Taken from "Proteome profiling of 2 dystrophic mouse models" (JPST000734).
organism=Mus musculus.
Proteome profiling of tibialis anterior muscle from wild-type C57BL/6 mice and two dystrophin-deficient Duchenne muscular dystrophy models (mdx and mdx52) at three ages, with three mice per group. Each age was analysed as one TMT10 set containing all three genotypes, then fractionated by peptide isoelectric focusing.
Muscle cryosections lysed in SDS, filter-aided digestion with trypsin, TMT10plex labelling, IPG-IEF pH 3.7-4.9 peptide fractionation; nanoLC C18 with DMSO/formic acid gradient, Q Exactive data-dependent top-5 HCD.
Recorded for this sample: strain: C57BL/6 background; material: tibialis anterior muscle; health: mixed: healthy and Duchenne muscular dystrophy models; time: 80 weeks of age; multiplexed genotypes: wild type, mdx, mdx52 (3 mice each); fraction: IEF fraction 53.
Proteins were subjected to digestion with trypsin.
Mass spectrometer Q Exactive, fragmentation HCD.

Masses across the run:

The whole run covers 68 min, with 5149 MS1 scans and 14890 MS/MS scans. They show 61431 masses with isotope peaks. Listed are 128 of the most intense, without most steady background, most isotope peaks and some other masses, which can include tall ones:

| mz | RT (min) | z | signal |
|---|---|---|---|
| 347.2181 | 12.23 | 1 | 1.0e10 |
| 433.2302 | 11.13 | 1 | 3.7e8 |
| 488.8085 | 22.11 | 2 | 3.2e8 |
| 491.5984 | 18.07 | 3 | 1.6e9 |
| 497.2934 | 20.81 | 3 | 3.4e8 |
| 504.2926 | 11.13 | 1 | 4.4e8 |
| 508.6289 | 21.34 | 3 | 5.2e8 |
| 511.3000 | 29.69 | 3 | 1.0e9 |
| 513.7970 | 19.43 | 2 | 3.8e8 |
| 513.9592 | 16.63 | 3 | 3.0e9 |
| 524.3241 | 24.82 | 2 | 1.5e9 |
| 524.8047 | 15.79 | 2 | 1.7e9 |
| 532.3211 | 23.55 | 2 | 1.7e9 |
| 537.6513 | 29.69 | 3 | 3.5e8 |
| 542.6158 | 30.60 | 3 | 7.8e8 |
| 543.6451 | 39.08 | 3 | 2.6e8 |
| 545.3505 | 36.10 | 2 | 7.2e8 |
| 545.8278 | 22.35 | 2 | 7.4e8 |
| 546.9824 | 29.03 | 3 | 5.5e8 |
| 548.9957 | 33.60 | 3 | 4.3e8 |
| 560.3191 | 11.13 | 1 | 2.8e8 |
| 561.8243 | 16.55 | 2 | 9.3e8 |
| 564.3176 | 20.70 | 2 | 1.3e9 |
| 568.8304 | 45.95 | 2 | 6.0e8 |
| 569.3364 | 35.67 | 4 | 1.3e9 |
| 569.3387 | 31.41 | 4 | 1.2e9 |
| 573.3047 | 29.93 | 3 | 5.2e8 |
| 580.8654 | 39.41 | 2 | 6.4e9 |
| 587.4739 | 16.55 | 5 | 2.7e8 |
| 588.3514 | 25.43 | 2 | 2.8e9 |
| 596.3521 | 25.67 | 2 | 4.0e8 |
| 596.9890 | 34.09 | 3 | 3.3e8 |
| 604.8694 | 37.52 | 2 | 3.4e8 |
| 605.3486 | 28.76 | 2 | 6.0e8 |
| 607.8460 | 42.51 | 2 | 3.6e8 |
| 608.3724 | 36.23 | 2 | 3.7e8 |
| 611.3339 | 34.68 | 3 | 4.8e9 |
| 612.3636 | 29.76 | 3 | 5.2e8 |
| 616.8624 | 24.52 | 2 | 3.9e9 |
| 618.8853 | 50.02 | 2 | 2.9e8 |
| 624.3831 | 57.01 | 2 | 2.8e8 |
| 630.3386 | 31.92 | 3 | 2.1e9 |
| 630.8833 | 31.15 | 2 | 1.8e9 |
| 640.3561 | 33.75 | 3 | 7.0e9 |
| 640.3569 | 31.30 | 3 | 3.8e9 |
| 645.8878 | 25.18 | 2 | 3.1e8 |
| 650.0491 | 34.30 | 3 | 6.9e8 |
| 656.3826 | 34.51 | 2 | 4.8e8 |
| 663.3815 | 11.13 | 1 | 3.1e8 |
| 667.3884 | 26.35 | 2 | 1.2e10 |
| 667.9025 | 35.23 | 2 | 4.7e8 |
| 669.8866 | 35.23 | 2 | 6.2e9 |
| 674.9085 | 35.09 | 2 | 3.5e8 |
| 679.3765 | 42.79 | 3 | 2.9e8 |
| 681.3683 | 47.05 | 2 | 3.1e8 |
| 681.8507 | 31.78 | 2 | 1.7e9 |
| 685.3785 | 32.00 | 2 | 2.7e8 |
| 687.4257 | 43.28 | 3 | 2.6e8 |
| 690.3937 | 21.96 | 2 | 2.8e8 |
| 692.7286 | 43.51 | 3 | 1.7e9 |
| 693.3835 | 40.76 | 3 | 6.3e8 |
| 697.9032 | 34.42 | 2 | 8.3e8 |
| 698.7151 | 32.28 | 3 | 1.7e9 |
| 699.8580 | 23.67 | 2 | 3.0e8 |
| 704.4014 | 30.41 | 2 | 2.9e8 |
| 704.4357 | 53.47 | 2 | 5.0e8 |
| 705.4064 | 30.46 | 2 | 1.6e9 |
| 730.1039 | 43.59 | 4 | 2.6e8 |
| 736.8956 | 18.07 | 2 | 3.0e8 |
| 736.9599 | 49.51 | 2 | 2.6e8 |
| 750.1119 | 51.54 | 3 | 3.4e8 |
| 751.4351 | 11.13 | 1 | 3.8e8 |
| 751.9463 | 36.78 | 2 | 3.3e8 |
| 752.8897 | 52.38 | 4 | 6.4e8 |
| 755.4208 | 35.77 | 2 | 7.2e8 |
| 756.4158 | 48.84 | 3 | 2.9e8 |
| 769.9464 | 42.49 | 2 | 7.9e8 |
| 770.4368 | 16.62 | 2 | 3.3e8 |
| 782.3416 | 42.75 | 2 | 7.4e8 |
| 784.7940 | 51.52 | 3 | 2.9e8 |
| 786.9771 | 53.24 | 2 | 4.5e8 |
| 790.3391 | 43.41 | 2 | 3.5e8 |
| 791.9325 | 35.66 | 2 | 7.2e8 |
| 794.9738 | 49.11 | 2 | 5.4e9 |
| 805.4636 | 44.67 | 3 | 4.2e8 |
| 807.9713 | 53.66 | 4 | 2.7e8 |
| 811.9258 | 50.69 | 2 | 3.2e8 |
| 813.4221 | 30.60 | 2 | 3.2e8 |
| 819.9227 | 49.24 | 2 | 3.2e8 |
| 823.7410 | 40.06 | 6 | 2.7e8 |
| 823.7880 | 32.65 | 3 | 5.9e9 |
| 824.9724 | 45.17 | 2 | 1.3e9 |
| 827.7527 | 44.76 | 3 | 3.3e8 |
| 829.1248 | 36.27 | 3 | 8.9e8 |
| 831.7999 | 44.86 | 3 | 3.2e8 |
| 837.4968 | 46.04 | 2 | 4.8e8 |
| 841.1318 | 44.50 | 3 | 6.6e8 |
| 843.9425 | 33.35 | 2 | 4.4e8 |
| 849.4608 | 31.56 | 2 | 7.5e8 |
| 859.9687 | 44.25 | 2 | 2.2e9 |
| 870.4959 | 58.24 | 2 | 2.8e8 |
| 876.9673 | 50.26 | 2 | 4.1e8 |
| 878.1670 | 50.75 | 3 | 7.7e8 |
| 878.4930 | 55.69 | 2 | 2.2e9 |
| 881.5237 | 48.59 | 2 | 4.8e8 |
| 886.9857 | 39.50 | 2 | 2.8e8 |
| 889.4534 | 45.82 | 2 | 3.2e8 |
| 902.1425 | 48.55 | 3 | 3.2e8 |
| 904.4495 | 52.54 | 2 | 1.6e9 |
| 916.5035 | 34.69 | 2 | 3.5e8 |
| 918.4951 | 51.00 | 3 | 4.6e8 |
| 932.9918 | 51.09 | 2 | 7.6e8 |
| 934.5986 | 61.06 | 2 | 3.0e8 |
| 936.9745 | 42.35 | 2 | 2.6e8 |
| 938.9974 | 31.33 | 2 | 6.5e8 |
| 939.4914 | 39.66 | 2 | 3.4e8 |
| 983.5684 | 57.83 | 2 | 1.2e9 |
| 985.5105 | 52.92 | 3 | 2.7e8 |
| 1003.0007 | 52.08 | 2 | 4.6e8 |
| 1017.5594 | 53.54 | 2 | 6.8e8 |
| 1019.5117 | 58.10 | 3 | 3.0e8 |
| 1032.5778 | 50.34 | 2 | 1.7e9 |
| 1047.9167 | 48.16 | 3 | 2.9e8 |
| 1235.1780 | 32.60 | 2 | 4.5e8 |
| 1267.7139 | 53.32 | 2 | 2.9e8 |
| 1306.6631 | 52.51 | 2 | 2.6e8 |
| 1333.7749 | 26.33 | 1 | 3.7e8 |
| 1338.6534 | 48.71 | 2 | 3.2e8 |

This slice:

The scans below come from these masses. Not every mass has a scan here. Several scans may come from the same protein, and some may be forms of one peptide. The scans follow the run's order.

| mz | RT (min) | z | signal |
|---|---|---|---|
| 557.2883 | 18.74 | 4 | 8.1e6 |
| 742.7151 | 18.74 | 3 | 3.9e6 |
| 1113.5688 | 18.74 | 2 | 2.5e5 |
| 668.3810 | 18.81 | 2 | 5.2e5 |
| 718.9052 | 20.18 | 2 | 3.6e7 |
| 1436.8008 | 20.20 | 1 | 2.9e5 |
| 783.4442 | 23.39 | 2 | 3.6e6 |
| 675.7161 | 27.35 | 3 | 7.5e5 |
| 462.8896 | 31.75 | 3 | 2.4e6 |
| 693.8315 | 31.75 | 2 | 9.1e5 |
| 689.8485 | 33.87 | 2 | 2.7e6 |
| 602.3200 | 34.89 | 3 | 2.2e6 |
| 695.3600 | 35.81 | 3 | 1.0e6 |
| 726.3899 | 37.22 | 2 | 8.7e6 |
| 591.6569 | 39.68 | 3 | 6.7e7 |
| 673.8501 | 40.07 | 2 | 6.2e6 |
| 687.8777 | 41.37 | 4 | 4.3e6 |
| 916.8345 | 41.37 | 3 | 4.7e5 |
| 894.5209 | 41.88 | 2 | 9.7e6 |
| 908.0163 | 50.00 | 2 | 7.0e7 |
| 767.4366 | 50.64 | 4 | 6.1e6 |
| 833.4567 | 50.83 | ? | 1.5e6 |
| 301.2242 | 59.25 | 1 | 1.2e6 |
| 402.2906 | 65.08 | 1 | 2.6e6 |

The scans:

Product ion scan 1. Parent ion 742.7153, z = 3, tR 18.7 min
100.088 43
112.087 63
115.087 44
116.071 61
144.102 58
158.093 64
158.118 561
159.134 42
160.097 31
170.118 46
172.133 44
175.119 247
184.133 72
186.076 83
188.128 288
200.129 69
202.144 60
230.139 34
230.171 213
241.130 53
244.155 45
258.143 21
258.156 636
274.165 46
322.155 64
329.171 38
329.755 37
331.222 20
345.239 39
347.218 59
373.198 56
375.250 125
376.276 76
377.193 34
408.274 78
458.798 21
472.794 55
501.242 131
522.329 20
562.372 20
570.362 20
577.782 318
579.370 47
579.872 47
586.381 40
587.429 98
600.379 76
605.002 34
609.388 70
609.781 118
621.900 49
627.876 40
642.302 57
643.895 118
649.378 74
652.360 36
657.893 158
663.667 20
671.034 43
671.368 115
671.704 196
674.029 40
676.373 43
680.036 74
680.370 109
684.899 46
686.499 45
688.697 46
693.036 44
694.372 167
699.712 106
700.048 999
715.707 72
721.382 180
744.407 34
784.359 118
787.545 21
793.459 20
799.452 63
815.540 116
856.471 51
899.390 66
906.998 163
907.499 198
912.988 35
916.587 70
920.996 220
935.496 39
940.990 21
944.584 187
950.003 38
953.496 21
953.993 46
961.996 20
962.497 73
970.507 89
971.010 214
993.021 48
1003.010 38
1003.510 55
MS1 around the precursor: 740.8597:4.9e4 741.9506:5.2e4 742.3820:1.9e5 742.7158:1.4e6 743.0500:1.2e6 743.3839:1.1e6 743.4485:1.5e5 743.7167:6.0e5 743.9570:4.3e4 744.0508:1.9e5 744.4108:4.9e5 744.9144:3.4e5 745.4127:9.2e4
Peak assignments:
immonium R-NH3 112.087
y1-NH3 158.093
y1 175.119
tag ion 230.171
y2-CH4SO 258.156
y2 322.155
b3^2+ 408.274
b4^2+ 472.794
y4-CH4SO 501.242
b5^2+ 522.329
b1 587.429
b6^2+ 600.379
b7-NH3^2+ 649.378
b7^2+ 657.893
b8-NH3^2+ 684.899
b2 686.499
prec-CH4SO^3+ 721.382
a3 787.545
b3 815.540
a4 916.587
b4 944.584
Possible peptides:
#1 [+229.1629]-K[+229.1629]VEEVRDAM[+15.9949]ENEM[+15.9949]R (prob. 0.90)
Protein: MICOS complex subunit Mic60 (Immt, Q8CAQ8)

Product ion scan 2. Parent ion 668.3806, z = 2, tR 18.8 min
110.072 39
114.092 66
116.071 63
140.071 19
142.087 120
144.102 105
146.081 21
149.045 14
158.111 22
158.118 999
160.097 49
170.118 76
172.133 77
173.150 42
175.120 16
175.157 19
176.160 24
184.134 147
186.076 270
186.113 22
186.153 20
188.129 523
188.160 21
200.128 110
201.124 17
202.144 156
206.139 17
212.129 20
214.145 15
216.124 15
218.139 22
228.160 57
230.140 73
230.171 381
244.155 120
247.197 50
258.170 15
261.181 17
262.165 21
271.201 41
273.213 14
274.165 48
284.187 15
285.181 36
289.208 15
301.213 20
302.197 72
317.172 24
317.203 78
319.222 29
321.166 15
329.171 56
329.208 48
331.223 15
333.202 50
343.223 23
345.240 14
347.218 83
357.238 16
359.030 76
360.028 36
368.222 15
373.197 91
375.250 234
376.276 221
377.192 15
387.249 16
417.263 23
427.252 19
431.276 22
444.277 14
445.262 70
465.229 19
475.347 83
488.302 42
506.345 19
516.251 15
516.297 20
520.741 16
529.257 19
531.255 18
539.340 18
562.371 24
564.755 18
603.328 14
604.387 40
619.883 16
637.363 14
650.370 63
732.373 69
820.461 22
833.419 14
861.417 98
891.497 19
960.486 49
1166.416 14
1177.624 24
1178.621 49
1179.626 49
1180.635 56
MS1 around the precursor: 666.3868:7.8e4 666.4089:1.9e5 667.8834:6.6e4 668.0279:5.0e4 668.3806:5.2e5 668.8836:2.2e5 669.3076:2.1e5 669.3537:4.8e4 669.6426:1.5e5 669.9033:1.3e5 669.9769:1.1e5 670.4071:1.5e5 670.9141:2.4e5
Peak assignments:
tag ion 230.171
a1 289.208
b1 317.203
y1 376.276
a2 417.263
b2-H2O 427.252
b2 445.262
y2 475.347
a3 488.302
b3 516.297
b4 603.328
y3 604.387
b5 732.373
y5 820.461
a6 833.419
b6 861.417
y6 891.497
b7 960.486
Possible peptides:
#1 [+229.1629]-SQASEEVK[+229.1629] (prob. 0.85)
Protein: Titin (Ttn, A2ASS6)

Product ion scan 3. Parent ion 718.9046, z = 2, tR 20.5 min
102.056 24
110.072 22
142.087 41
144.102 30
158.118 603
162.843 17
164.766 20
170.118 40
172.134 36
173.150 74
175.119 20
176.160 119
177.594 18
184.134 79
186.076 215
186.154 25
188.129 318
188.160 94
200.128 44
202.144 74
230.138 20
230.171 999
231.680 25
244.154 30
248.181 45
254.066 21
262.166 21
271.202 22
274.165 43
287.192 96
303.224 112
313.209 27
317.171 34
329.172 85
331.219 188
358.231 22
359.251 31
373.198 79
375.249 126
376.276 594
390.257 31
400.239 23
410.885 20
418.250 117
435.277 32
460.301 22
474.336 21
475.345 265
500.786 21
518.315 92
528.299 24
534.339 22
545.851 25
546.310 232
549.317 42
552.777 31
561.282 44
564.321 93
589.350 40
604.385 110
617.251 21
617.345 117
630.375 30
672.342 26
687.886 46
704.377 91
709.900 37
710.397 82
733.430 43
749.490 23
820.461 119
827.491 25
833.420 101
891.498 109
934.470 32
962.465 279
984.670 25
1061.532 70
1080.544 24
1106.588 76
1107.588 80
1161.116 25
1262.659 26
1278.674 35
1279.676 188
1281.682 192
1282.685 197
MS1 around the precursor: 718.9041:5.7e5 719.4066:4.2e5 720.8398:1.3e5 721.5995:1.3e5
Relative to scan 2, the neutral mass is about 101.05 Da heavier. The peaks in common include scan 2's y1, y2, y3, y5 and y6. Shifted by that mass: that scan's b1 to 418.250 (b2 here), b2 to 546.310 (b3 here), b3 to 617.345 (b4 here), b4 to 704.377 (b5 here), b5 to 833.420 (b6 here).
Peak assignments:
immonium E 102.056
tag ion 230.171
a1 303.224
b1 331.219
y1-NH3 359.251
y1 376.276
a2 390.257
b2-H2O 400.239
b2 418.250
y2 475.345
a3 518.315
b3-H2O 528.299
b3 546.310
a4 589.350
y3 604.385
b4 617.345
b5 704.377
prec-H2O^2+ 709.900
prec-NH3^2+ 710.397
y4 733.430
y5 820.461
b6 833.420
y6 891.498
a7 934.470
b7 962.465
b8 1061.532
y8 1106.588
y8 iso1 1107.588
Possible peptides:
#1 [+229.1629]-TSQASEEVK[+229.1629] (prob. 0.99)
Protein: Titin (Ttn, A2ASS6)

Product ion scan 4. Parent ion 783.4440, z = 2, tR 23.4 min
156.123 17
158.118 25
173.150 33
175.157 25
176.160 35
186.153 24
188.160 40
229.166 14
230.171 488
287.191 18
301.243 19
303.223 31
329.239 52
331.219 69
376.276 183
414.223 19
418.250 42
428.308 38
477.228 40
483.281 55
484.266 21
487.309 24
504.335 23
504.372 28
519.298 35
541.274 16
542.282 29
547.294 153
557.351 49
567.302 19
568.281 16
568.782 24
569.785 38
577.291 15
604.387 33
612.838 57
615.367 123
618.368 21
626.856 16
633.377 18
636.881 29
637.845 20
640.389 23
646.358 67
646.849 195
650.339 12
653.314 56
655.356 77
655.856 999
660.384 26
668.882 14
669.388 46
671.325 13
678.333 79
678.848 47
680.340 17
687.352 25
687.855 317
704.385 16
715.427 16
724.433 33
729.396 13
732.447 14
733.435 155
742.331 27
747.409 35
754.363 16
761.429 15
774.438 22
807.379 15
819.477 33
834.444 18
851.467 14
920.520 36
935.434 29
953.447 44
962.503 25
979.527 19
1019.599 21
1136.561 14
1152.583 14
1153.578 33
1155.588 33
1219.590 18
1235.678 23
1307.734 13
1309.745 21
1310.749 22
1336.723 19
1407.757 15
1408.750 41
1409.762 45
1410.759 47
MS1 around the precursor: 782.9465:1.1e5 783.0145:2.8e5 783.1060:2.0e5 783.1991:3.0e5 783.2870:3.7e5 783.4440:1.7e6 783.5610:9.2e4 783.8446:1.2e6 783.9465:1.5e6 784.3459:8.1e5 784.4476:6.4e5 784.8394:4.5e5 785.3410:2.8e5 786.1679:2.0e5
Peak assignments:
tag ion 230.171
a1 303.223
b1 331.219
y1 376.276
b2 418.250
a3 519.298
b3 547.294
y2 604.387
a4 618.368
b4 646.358
y3-NH3 715.427
b5-H2O 729.396
y3 732.447
b5 747.409
prec-H2O^2+ 774.438
y4 819.477
b6 834.444
y5 920.520
b7 962.503
y6 1019.599
y8 1235.678
Possible peptides:
#1 [+229.1629]-TSEVTSQK[+100.0160]K[+229.1629] (prob. 0.90)
Protein: Titin (Ttn, A2ASS6)

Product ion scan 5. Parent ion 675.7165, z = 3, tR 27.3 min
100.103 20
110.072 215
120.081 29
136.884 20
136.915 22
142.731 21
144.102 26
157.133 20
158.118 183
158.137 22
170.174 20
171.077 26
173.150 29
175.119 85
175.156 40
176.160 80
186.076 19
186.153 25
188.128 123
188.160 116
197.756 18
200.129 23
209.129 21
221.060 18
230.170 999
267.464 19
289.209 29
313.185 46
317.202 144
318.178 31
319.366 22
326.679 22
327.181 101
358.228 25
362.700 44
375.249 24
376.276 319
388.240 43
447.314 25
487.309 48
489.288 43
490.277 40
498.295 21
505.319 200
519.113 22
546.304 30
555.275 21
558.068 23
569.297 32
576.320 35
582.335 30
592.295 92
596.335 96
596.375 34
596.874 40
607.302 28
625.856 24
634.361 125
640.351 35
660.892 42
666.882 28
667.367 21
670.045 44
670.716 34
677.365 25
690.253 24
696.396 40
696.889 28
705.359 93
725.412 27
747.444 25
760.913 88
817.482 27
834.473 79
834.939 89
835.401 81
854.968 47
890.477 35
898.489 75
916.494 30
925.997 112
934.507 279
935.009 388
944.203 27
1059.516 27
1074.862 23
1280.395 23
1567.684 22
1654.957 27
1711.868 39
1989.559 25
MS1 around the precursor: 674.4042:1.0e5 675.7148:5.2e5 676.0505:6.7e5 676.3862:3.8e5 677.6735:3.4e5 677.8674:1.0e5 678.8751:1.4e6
Peak assignments:
tag ion 230.170
a1 289.209
b1 317.202
y1 376.276
b2 388.240
y2-H2O 487.309
b3 489.288
y2 505.319
b4 576.320
b7^2+ 596.335
y6^2+ 596.375
y6^2+ iso1 596.874
y3 634.361
y7^2+ 660.892
prec-NH3^3+ 670.045
a5 677.365
b9^2+ 696.396
b5 705.359
y8^2+ 725.412
y4 747.444
b10^2+ 760.913
y5 834.473
y11^2+ 854.968
Possible peptides:
#1 [+229.1629]-SATSEEK[+229.1629]SLEEK[+229.1629] (prob. 0.99)
Protein: Titin (Ttn, A2ASS6)

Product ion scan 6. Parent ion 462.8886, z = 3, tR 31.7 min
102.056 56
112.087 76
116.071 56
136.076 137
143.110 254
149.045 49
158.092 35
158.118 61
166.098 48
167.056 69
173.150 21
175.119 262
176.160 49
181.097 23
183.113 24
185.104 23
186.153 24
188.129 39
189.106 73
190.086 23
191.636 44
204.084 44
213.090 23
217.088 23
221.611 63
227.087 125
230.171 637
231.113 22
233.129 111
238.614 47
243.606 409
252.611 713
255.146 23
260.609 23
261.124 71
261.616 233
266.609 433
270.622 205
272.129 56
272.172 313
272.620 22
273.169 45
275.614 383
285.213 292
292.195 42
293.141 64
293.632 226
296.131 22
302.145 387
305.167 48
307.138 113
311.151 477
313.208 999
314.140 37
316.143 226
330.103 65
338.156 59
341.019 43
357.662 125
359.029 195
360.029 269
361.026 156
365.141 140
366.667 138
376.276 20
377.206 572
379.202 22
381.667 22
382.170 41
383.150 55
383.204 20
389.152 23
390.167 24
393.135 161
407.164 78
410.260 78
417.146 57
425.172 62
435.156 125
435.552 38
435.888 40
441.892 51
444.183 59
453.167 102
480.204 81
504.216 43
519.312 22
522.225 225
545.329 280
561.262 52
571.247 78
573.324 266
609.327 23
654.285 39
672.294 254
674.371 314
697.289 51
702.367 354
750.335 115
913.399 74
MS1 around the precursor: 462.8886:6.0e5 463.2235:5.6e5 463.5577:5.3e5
Peak assignments:
immonium E 102.056
immonium R-NH3 112.087
immonium Y 136.076
y1-NH3 158.092
y1 175.119
y3-H2O^2+ 204.084
y3^2+ 213.090
tag ion 230.171
y4-H2O^2+ 252.611
y2-NH3 255.146
y4^2+ 261.616
y2 272.172
y5-H2O^2+ 302.145
y5^2+ 311.151
y6-H2O^2+ 366.667
b1 377.206
int. PYE 390.167
y3-H2O 407.164
b2-CH4SO 410.260
y3 425.172
y4-H2O 504.216
y4 522.225
b3-CH4SO 573.324
a3 609.327
b4-CH4SO 702.367
y6 750.335
y7 913.399
Possible peptides:
#1 [+229.1629]-M[+15.9949]PYEVPEPR with an aluminium ion in place of three protons (+23.958 Da); the site is not settled (prob. 0.90)
Protein: Titin (Ttn, A2ASS6)

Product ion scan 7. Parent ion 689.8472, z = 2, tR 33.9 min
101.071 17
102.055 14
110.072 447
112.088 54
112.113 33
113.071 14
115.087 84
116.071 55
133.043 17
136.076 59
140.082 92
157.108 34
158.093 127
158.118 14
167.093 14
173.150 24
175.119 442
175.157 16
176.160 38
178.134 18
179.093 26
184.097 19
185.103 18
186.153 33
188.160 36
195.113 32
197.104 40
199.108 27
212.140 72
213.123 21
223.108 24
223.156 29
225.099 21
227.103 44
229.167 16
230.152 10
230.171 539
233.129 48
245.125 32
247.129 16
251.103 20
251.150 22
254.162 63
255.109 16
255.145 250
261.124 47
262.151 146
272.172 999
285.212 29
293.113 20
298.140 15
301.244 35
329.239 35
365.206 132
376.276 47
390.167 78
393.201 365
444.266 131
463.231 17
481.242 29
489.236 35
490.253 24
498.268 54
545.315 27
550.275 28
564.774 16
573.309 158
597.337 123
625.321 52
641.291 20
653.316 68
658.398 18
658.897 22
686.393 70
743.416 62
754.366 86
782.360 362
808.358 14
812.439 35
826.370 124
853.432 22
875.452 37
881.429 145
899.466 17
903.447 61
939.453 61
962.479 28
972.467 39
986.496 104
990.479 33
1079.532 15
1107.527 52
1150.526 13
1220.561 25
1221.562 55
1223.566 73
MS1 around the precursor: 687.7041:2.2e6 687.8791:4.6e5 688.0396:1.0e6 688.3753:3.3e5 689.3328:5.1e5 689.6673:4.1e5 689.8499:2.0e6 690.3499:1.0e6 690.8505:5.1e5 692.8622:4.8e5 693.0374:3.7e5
Peak assignments:
immonium E 102.055
immonium R-NH3 112.088
immonium Y 136.076
y1-H2O 157.108
y1-NH3 158.093
y1 175.119
int. PE-CO 199.108
int. PE 227.103
tag ion 230.171
int. PY-CO 233.129
y2-H2O 254.162
y2-NH3 255.145
int. PY 261.124
y2 272.172
int. YE 293.113
a1 365.206
int. PYE 390.167
b1 393.201
y4-NH3 481.242
int. PYEV 489.236
b2 490.253
y4 498.268
y5 597.337
a3 625.321
b3 653.316
a4 754.366
b4 782.360
a5 853.432
b5 881.429
y8 986.496
a7 1079.532
b7 1107.527
Possible peptides:
#1 [+229.1629]-M[+31.9898]PYEVPEPR (prob. 0.90)
Protein: Titin (Ttn, A2ASS6)

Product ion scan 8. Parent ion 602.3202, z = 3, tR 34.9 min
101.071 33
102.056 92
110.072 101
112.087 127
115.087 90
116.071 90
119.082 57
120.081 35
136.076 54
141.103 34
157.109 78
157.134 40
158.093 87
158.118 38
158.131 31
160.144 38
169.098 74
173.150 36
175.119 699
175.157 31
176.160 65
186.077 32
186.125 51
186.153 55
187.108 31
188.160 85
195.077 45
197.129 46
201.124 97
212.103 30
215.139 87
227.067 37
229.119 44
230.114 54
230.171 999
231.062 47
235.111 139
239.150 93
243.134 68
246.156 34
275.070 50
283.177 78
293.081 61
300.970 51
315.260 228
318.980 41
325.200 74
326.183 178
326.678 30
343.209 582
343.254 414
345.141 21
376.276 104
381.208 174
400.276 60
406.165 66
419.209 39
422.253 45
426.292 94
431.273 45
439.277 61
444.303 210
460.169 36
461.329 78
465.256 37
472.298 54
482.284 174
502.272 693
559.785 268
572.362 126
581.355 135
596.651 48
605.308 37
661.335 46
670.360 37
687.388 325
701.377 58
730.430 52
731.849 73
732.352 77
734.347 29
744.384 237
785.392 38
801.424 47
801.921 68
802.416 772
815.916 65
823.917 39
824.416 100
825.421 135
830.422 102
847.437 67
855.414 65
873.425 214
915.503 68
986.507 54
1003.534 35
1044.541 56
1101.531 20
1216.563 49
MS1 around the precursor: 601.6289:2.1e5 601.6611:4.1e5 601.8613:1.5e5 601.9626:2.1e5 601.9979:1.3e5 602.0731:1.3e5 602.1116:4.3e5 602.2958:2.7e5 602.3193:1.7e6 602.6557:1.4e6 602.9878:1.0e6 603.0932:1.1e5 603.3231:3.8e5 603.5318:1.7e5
Peak assignments:
immonium Q 101.071
immonium E 102.056
immonium R-NH3 112.087
int. PA-CO 141.103
y1-H2O 157.109
y1-NH3 158.093
int. PA 169.098
y1 175.119
int. DL-CO 201.124
int. TQ-H2O 212.103
int. LE-CO 215.139
int. DL 229.119
int. TQ 230.114
tag ion 230.171
int. DD 231.062
int. LE 243.134
y2 246.156
int. EM[+31.9898]-H2O 275.070
int. EM[+31.9898] 293.081
a1 315.260
y3-H2O 325.200
y3-NH3 326.183
y3 343.209
b1 343.254
int. TQD 345.141
y6^2+ 381.208
int. LEM[+31.9898] 406.165
int. M[+31.9898]VR 419.209
b2-H2O 426.292
b2 444.303
int. TQDD 460.169
y4-NH3 482.284
y8^2+ 502.272
y9^2+ 559.785
b3 572.362
y5-NH3 581.355
b4-NH3 670.360
b4 687.388
y12^2+ 731.849
y12^2+ iso1 732.352
y6-NH3 744.384
b5-NH3 785.392
b5 802.416
b12^2+ 815.916
y7-NH3 873.425
b6 915.503
y8-NH3 986.507
y8 1003.534
b7 1044.541
y9-NH3 1101.531
y10-NH3 1216.563
Possible peptides:
#1 [+229.1629]-LTQDDLEM[+31.9898]VRPAR (prob. 0.90)
Protein: Titin (Ttn, A2ASS6)

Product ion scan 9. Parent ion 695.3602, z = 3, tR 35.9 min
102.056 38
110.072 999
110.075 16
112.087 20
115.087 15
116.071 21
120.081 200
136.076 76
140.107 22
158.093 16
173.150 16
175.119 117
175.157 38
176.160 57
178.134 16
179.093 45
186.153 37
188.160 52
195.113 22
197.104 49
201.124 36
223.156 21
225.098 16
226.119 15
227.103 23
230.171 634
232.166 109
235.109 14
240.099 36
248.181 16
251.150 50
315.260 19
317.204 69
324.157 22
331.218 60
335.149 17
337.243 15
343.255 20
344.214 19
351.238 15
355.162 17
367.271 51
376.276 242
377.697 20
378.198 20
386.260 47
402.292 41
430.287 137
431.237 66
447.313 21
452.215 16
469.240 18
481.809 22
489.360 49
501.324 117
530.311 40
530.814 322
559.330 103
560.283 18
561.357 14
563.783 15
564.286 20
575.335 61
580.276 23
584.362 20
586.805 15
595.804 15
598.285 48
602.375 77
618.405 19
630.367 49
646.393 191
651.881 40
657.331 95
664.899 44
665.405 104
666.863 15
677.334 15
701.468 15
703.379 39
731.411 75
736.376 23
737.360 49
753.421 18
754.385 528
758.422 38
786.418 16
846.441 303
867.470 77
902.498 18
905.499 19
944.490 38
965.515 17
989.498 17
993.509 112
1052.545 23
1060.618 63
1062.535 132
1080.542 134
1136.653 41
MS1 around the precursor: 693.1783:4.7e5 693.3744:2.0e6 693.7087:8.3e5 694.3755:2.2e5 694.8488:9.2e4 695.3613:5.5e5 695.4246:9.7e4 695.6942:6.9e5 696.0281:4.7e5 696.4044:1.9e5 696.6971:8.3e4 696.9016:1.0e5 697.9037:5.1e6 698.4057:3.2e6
Peak assignments:
immonium E 102.056
immonium H 110.072
immonium R-NH3 112.087
immonium F 120.081
y1-NH3 158.093
y1 175.119
int. PP 195.113
int. SH-CO 197.104
int. HL-CO 223.156
int. SH 225.098
int. PE 227.103
tag ion 230.171
int. FS 235.109
int. HL 251.150
int. PPE 324.157
b1 331.218
int. PEQ 355.162
y6^2+ 377.697
a2 402.292
b2 430.287
y3 431.237
int. PPEQ 452.215
b3 501.324
y4 560.283
int. PPEQQ 580.276
b4-H2O 584.362
b4 602.375
y5 657.331
y11^2+ 677.334
b5 731.411
y6-H2O 736.376
y6-NH3 737.360
y6 754.385
b6 846.441
y7 867.470
a7 965.515
b7 993.509
a8 1052.545
b8-H2O 1062.535
b8 1080.542
Possible peptides:
#1 [+229.1629]-TVATEDFSHLPPEQQR (prob. 0.99)
Protein: Cdc42-interacting protein 4 (Trip10, Q8CJ53)

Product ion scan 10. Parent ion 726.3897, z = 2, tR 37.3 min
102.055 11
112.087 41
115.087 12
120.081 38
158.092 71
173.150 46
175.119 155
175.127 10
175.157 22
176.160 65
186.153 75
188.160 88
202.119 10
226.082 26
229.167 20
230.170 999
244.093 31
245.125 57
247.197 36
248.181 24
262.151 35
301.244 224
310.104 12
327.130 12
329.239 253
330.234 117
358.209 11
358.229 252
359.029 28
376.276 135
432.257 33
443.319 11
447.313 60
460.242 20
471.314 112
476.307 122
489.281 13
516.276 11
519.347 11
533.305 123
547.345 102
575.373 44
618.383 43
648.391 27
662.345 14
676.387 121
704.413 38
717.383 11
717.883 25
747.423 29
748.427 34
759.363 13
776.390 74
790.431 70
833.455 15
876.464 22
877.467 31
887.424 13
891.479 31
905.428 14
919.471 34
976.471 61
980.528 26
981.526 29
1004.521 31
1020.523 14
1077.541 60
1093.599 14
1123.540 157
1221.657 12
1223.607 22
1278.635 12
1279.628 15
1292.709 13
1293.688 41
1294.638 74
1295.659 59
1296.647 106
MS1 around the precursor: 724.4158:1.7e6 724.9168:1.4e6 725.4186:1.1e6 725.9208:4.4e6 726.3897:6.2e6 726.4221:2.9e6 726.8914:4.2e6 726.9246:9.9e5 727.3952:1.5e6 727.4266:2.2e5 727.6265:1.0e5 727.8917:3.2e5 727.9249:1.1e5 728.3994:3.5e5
Peak assignments:
immonium E 102.055
immonium R-NH3 112.087
immonium F 120.081
y1-NH3 158.092
y1 175.119
tag ion 230.170
y2-NH3 245.125
y2 262.151
a1 301.244
b1 329.239
y3-NH3 358.209
y4 432.257
b2 476.307
y5-NH3 516.276
a3 519.347
y5 533.305
b3 547.345
a4 648.391
y6 662.345
b4 676.387
prec-H2O^2+ 717.383
y7-NH3 759.363
y7 776.390
b5 790.431
y8-H2O 887.424
a6 891.479
y8 905.428
b6 919.471
y9 976.471
b7 1020.523
b8 1077.541
y10 1123.540
Possible peptides:
#1 [+229.1629]-VFAENETGLSR (prob. 0.99)
Protein: Titin (Ttn, A2ASS6)

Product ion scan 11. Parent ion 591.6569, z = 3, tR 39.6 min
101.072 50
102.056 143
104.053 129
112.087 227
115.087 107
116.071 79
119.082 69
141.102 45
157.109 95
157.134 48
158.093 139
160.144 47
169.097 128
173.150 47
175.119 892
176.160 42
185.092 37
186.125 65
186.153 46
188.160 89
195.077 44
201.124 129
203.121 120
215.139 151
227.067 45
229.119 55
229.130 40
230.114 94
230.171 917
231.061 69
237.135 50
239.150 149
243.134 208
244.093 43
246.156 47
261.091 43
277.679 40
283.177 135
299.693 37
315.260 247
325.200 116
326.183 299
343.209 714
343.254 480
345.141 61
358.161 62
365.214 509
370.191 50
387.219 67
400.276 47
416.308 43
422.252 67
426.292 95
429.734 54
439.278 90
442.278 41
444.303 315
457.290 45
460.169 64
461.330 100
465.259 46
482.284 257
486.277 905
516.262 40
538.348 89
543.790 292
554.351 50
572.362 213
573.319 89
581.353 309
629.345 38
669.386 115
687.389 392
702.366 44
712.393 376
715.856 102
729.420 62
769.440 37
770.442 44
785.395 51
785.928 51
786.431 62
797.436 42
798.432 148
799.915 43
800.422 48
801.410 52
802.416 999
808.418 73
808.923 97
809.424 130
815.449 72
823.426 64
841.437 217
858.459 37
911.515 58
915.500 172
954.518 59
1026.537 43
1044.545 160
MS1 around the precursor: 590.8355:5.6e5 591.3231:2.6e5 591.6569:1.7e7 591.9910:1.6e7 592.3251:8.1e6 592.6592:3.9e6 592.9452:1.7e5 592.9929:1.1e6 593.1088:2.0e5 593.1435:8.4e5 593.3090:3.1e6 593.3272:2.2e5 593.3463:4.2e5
Relative to scan 8, this peptide measures about 31.99 Da lighter. Recurring here: scan 8's b3, b4, b5, b6, b7, y1, y2 and y3. Moved by the same mass, divided by the ion's charge: scan 8's y6^2+ to 365.214, y8^2+ to 486.277, y9^2+ to 543.790, y12^2+ to 715.856.
Peak assignments:
immonium Q 101.072
immonium E 102.056
immonium M 104.053
immonium R-NH3 112.087
int. PA-CO 141.102
y1-H2O 157.109
y1-NH3 158.093
int. PA 169.097
y1 175.119
int. DL-CO 201.124
int. LE-CO 215.139
int. DL 229.119
y2-NH3 229.130
int. TQ 230.114
tag ion 230.171
int. DD 231.061
int. LE 243.134
int. QD 244.093
y2 246.156
int. EM 261.091
y5^2+ 299.693
a1 315.260
y3-H2O 325.200
y3-NH3 326.183
y3 343.209
b1 343.254
int. TQD 345.141
int. DLE 358.161
y6^2+ 365.214
int. MVR 387.219
a2 416.308
b2-H2O 426.292
y7^2+ 429.734
b2 444.303
int. TQDD 460.169
y4-NH3 482.284
y8^2+ 486.277
int. EMVR 516.262
y9^2+ 543.790
b3-H2O 554.351
b3 572.362
y5-NH3 581.353
b4 687.389
y6-NH3 712.393
y12^2+ 715.856
y6 729.420
b5-NH3 785.395
b5 802.416
y7-NH3 841.437
y7 858.459
b6 915.500
y8-NH3 954.518
b7-H2O 1026.537
b7 1044.545
Possible peptides:
#1 [+229.1629]-LTQDDLEMVRPAR (prob. 0.99)
Protein: Titin (Ttn, A2ASS6)

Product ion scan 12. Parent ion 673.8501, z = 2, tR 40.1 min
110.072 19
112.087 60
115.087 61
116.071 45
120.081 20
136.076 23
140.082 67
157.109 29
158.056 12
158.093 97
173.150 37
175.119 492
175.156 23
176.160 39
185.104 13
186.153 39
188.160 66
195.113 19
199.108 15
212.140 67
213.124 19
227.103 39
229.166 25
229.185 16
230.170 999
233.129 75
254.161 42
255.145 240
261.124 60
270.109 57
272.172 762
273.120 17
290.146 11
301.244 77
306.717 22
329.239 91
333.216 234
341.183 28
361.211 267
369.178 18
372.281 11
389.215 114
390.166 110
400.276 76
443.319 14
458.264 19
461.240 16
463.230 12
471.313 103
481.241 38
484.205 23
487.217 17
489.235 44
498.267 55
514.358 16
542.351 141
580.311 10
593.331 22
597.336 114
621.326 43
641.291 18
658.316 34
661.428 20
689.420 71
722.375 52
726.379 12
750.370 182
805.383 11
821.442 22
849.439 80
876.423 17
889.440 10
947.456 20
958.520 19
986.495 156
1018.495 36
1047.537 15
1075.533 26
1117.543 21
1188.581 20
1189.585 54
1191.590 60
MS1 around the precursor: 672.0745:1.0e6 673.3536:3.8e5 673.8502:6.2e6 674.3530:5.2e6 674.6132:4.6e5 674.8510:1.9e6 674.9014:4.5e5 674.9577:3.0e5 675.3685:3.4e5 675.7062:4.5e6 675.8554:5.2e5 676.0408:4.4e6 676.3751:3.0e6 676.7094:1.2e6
Compared with scan 7, the neutral mass is about 31.99 Da lighter. Shared peaks include that scan's y1, y2, y4, y5 and y8. Shifted by that mass: scan 7's b1 to 361.211, b2 to 458.264, b3 to 621.326, b4 to 750.370, b5 to 849.439.
Peak assignments:
immonium R-NH3 112.087
immonium Y 136.076
y1-H2O 157.109
y1-NH3 158.093
y1 175.119
int. PE-CO 199.108
int. PE 227.103
tag ion 230.170
int. PY-CO 233.129
y2-H2O 254.161
y2-NH3 255.145
int. PY 261.124
y2 272.172
a1 333.216
b1 361.211
int. PYE 390.166
b2 458.264
y4-NH3 481.241
int. PYEV 489.235
y4 498.267
y5-NH3 580.311
a3 593.331
y5 597.336
b3 621.326
a4 722.375
y6 726.379
b4 750.370
a5 821.442
b5 849.439
y7 889.440
y8 986.495
a7 1047.537
b7 1075.533
Possible peptides:
#1 [+229.1629]-MPYEVPEPR (prob. 0.90)
Protein: Titin (Ttn, A2ASS6)

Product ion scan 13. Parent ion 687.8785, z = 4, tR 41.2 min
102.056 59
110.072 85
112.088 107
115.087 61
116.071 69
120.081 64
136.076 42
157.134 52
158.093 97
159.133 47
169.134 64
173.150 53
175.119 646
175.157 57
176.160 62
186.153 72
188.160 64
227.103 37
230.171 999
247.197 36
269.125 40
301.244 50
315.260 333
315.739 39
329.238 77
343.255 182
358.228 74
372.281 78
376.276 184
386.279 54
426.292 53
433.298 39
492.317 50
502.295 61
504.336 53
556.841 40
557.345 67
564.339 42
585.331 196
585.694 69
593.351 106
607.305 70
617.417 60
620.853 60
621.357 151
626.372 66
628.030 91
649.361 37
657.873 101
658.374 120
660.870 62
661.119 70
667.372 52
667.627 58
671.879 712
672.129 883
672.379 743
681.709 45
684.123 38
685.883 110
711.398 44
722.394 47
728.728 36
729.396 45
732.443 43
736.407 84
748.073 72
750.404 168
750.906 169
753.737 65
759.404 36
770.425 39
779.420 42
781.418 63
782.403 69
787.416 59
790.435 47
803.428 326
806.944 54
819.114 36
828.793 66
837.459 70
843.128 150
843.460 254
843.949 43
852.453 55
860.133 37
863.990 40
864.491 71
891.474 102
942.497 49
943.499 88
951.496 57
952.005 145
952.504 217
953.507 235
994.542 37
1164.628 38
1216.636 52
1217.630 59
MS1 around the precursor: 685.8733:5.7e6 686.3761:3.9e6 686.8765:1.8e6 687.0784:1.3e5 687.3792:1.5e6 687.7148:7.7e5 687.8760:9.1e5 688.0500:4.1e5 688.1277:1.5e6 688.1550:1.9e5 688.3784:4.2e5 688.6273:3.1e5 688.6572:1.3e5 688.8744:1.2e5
Peak assignments:
immonium E 102.056
immonium R-NH3 112.088
y1-NH3 158.093
y1 175.119
tag ion 230.171
a1 315.260
b1 343.255
b2-CH4SO 426.292
y10^2+ 593.351
y5 607.305
b4-CH4SO 626.372
b12^3+ 649.361
y11^2+ 657.873
y11^2+ iso1 658.374
prec-CH4SO^4+ 671.879
prec-CH4SO^4+ iso1 672.129
prec-CH4SO^4+ iso2 672.379
b13^3+ 681.709
y12^2+ 722.394
y17^3+ 753.737
b9^2+ 782.403
y7 803.428
y8-NH3 942.497
Possible peptides:
#1 [+229.1629]-IM[+15.9949]AEK[+229.1629]EEEELLRPVTTTQ[+0.9840]R (prob. 0.95)
Protein: Titin (Ttn, A2ASS6)

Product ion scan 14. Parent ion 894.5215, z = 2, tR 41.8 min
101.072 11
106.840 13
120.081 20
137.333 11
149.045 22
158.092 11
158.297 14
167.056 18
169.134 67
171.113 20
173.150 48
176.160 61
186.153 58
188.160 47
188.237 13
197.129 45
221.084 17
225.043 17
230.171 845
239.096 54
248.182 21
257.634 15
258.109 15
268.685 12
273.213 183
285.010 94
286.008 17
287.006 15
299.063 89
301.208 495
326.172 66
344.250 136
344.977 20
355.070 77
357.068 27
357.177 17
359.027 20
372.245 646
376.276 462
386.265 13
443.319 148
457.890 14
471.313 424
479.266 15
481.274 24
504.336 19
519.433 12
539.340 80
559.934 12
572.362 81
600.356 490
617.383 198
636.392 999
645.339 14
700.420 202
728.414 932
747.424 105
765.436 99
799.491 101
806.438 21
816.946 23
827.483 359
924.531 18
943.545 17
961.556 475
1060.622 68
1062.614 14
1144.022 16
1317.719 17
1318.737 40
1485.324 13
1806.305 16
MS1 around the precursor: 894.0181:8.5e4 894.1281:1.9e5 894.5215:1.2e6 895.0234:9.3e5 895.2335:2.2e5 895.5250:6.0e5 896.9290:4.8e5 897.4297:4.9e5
Peak assignments:
immonium Q 101.072
int. VP-CO 169.134
int. AV 171.113
int. VP 197.129
tag ion 230.171
int. EQ 258.109
a1 273.213
b1 301.208
int. PVE 326.172
a2 344.250
int. VEQ 357.177
b2 372.245
y1 376.276
a3 443.319
b3 471.313
y2 539.340
a4 572.362
b4 600.356
y3 636.392
a5 700.420
b5 728.414
y4-H2O 747.424
y4 765.436
a6 799.491
b6 827.483
b7 924.531
y6-H2O 943.545
y6 961.556
y7 1060.622
y9 1317.719
Possible peptides:
#1 [+229.1629]-AAVEQVPVEPYK[+229.1629] (prob. 0.99)
Protein: 2-oxoisovalerate dehydrogenase subunit beta, mitochondrial (Bckdhb, Q6P3A8)

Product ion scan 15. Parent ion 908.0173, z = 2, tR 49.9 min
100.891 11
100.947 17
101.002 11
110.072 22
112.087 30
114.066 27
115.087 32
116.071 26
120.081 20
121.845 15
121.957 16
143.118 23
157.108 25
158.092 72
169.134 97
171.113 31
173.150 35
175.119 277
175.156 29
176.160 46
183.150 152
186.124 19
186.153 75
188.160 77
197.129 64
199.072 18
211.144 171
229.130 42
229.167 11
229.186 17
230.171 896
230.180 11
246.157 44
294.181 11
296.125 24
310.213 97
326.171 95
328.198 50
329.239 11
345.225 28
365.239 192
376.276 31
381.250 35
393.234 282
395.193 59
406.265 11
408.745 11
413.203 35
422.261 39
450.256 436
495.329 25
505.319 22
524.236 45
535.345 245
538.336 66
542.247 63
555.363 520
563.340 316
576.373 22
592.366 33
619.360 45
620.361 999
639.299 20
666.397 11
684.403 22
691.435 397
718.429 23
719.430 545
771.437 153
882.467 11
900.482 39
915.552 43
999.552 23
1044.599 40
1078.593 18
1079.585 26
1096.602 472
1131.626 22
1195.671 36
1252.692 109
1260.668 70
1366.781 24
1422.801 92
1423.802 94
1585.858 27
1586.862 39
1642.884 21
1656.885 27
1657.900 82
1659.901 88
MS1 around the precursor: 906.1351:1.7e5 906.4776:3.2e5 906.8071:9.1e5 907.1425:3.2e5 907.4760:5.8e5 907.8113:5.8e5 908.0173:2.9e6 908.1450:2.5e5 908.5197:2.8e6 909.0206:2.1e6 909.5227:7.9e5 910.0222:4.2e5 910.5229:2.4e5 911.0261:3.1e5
Peak assignments:
immonium R-NH3 112.087
int. GL-CO 143.118
y1-H2O 157.108
y1-NH3 158.092
int. VP-CO 169.134
int. GL 171.113
y1 175.119
int. PI-CO 183.150
int. VP 197.129
int. PI 211.144
y2-NH3 229.130
tag ion 230.171
y2 246.157
int. PIV 310.213
int. PVE 326.171
y3-NH3 328.198
y3 345.225
a1 365.239
int. PIVA 381.250
b1 393.234
int. PVES 413.203
a2 422.261
b2 450.256
a3 535.345
y5-NH3 538.336
int. PVESE 542.247
y5 555.363
b3 563.340
a4 592.366
b4 620.361
int. PVESEP 639.299
y6-H2O 666.397
y6 684.403
a5 691.435
b5 719.430
y7 771.437
y8-H2O 882.467
y8 900.482
b7 915.552
y9 999.552
b8 1044.599
y10-H2O 1078.593
y10-NH3 1079.585
y10 1096.602
b9 1131.626
y11 1195.671
y12 1252.692
b10 1260.668
y14 1422.801
y14 iso1 1423.802
Possible peptides:
#1 [+229.1629]-YGLGVPVESEPIVAR (prob. 0.99)
Protein: Titin (Ttn, A2ASS6)

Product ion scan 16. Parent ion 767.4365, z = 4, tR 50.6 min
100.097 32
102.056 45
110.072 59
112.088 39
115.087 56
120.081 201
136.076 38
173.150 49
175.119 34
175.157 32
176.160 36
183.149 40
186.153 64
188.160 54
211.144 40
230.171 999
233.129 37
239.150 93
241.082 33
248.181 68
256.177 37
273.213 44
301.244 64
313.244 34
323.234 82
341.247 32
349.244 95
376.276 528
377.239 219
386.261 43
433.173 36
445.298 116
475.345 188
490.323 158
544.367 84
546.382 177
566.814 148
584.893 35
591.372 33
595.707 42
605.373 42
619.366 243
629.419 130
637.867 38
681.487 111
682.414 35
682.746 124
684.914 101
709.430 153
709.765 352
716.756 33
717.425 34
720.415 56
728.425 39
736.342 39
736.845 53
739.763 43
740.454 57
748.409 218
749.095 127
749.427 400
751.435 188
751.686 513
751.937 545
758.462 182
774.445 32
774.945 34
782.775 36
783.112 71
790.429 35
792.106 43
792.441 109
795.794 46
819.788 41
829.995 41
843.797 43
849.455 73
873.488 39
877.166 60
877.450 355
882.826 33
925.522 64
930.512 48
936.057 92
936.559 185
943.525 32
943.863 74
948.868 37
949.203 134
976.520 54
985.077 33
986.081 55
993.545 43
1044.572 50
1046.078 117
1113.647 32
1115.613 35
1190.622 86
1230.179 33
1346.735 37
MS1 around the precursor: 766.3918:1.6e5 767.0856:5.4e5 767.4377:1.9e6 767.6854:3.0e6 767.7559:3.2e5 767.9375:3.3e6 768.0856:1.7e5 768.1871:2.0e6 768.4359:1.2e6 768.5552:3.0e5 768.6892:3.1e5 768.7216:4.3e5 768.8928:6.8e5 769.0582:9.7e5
Peak assignments:
immonium E 102.056
immonium R-NH3 112.088
immonium F 120.081
immonium Y 136.076
tag ion 230.171
a1 349.244
y1 376.276
b1 377.239
int. PYGN[+0.9840] 433.173
y2 475.345
b2 490.323
y3 546.382
b7^2+ 566.814
a3 591.372
b3 619.366
y4-CH4SO 629.419
int. PLLK[+229.1629] 681.487
a4 720.415
b10^2+ 728.425
b4 748.409
b15^3+ 749.095
prec-CH4SO^4+ 751.435
prec-CH4SO^4+ iso1 751.686
prec-CH4SO^4+ iso2 751.937
y5-CH4SO 758.462
b16^3+ 792.106
b16^3+ iso1 792.441
a5 849.455
y6-CH4SO 873.488
b5 877.450
y7-CH4SO 930.512
b6 976.520
y9-CH4SO 1190.622
Possible peptides:
#1 [+229.1629]-FLEEEVRPLLK[+229.1629]PYGN[+0.9840]EM[+15.9949]AVK[+229.1629] (prob. 0.75)
#2 [+229.1629]-FLEEEVRPLLK[+229.1629]P[+15.9949]YGN[+0.9840]EMAVK[+229.1629] (prob. 0.10)
The site of the modification is ambiguous.
Protein: Adenylosuccinate lyase (Adsl, P54822)

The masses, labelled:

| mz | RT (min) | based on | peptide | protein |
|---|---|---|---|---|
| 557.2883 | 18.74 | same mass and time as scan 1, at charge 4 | [+229.1629]-K[+229.1629]VEEVRDAM[+15.9949]ENEM[+15.9949]R | Immt |
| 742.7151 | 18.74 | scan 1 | [+229.1629]-K[+229.1629]VEEVRDAM[+15.9949]ENEM[+15.9949]R | Immt |
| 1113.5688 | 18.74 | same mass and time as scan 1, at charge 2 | [+229.1629]-K[+229.1629]VEEVRDAM[+15.9949]ENEM[+15.9949]R | Immt |
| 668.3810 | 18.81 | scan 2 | [+229.1629]-SQASEEVK[+229.1629] | Ttn |
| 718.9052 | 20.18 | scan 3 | [+229.1629]-TSQASEEVK[+229.1629] | Ttn |
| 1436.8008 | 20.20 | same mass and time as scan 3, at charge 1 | [+229.1629]-TSQASEEVK[+229.1629] | Ttn |
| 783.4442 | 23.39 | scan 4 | [+229.1629]-TSEVTSQK[+100.0160]K[+229.1629] | Ttn |
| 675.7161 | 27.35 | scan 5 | [+229.1629]-SATSEEK[+229.1629]SLEEK[+229.1629] | Ttn |
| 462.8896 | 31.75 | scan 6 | [+229.1629]-M[+15.9949]PYEVPEPR with an aluminium ion in place of three protons (+23.958 Da) (unlocalised) | Ttn |
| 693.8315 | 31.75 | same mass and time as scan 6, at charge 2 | [+229.1629]-M[+15.9949]PYEVPEPR, carrying an aluminium ion in place of three protons (+23.958 Da) at an undetermined site | Ttn |
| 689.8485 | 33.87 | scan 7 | [+229.1629]-M[+31.9898]PYEVPEPR | Ttn |
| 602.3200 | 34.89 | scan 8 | [+229.1629]-LTQDDLEM[+31.9898]VRPAR | Ttn |
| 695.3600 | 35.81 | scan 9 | [+229.1629]-TVATEDFSHLPPEQQR | Trip10 |
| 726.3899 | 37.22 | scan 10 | [+229.1629]-VFAENETGLSR | Ttn |
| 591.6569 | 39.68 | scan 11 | [+229.1629]-LTQDDLEMVRPAR | Ttn |
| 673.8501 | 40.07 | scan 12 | [+229.1629]-MPYEVPEPR | Ttn |
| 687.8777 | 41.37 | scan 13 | [+229.1629]-IM[+15.9949]AEK[+229.1629]EEEELLRPVTTTQ[+0.9840]R | Ttn |
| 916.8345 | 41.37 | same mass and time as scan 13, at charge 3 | [+229.1629]-IM[+15.9949]AEK[+229.1629]EEEELLRPVTTTQ[+0.9840]R | Ttn |
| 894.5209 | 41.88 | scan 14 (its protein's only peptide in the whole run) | [+229.1629]-AAVEQVPVEPYK[+229.1629] | Bckdhb (rests on one peptide) |
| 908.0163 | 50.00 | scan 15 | [+229.1629]-YGLGVPVESEPIVAR | Ttn |
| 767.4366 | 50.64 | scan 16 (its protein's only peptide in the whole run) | [+229.1629]-FLEEEVRPLLK[+229.1629]PYGN[+0.9840]EM[+15.9949]AVK[+229.1629] (site uncertain) | Adsl (rests on one peptide) |
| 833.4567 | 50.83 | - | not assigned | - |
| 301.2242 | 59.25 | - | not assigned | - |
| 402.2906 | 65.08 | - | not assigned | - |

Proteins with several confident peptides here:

- Scans 2, 3, 4, 5, 6, 7, 8, 10, 11, 12, 13 and 15: 9 peptides of Titin (Ttn, A2ASS6). These scans cover residues 31009-31023, 32294-32304, 33758-33766, 33844-33856, 33985-34003, 34327-34338, 34746-34754 and 34817-34825 of its 35213 residues.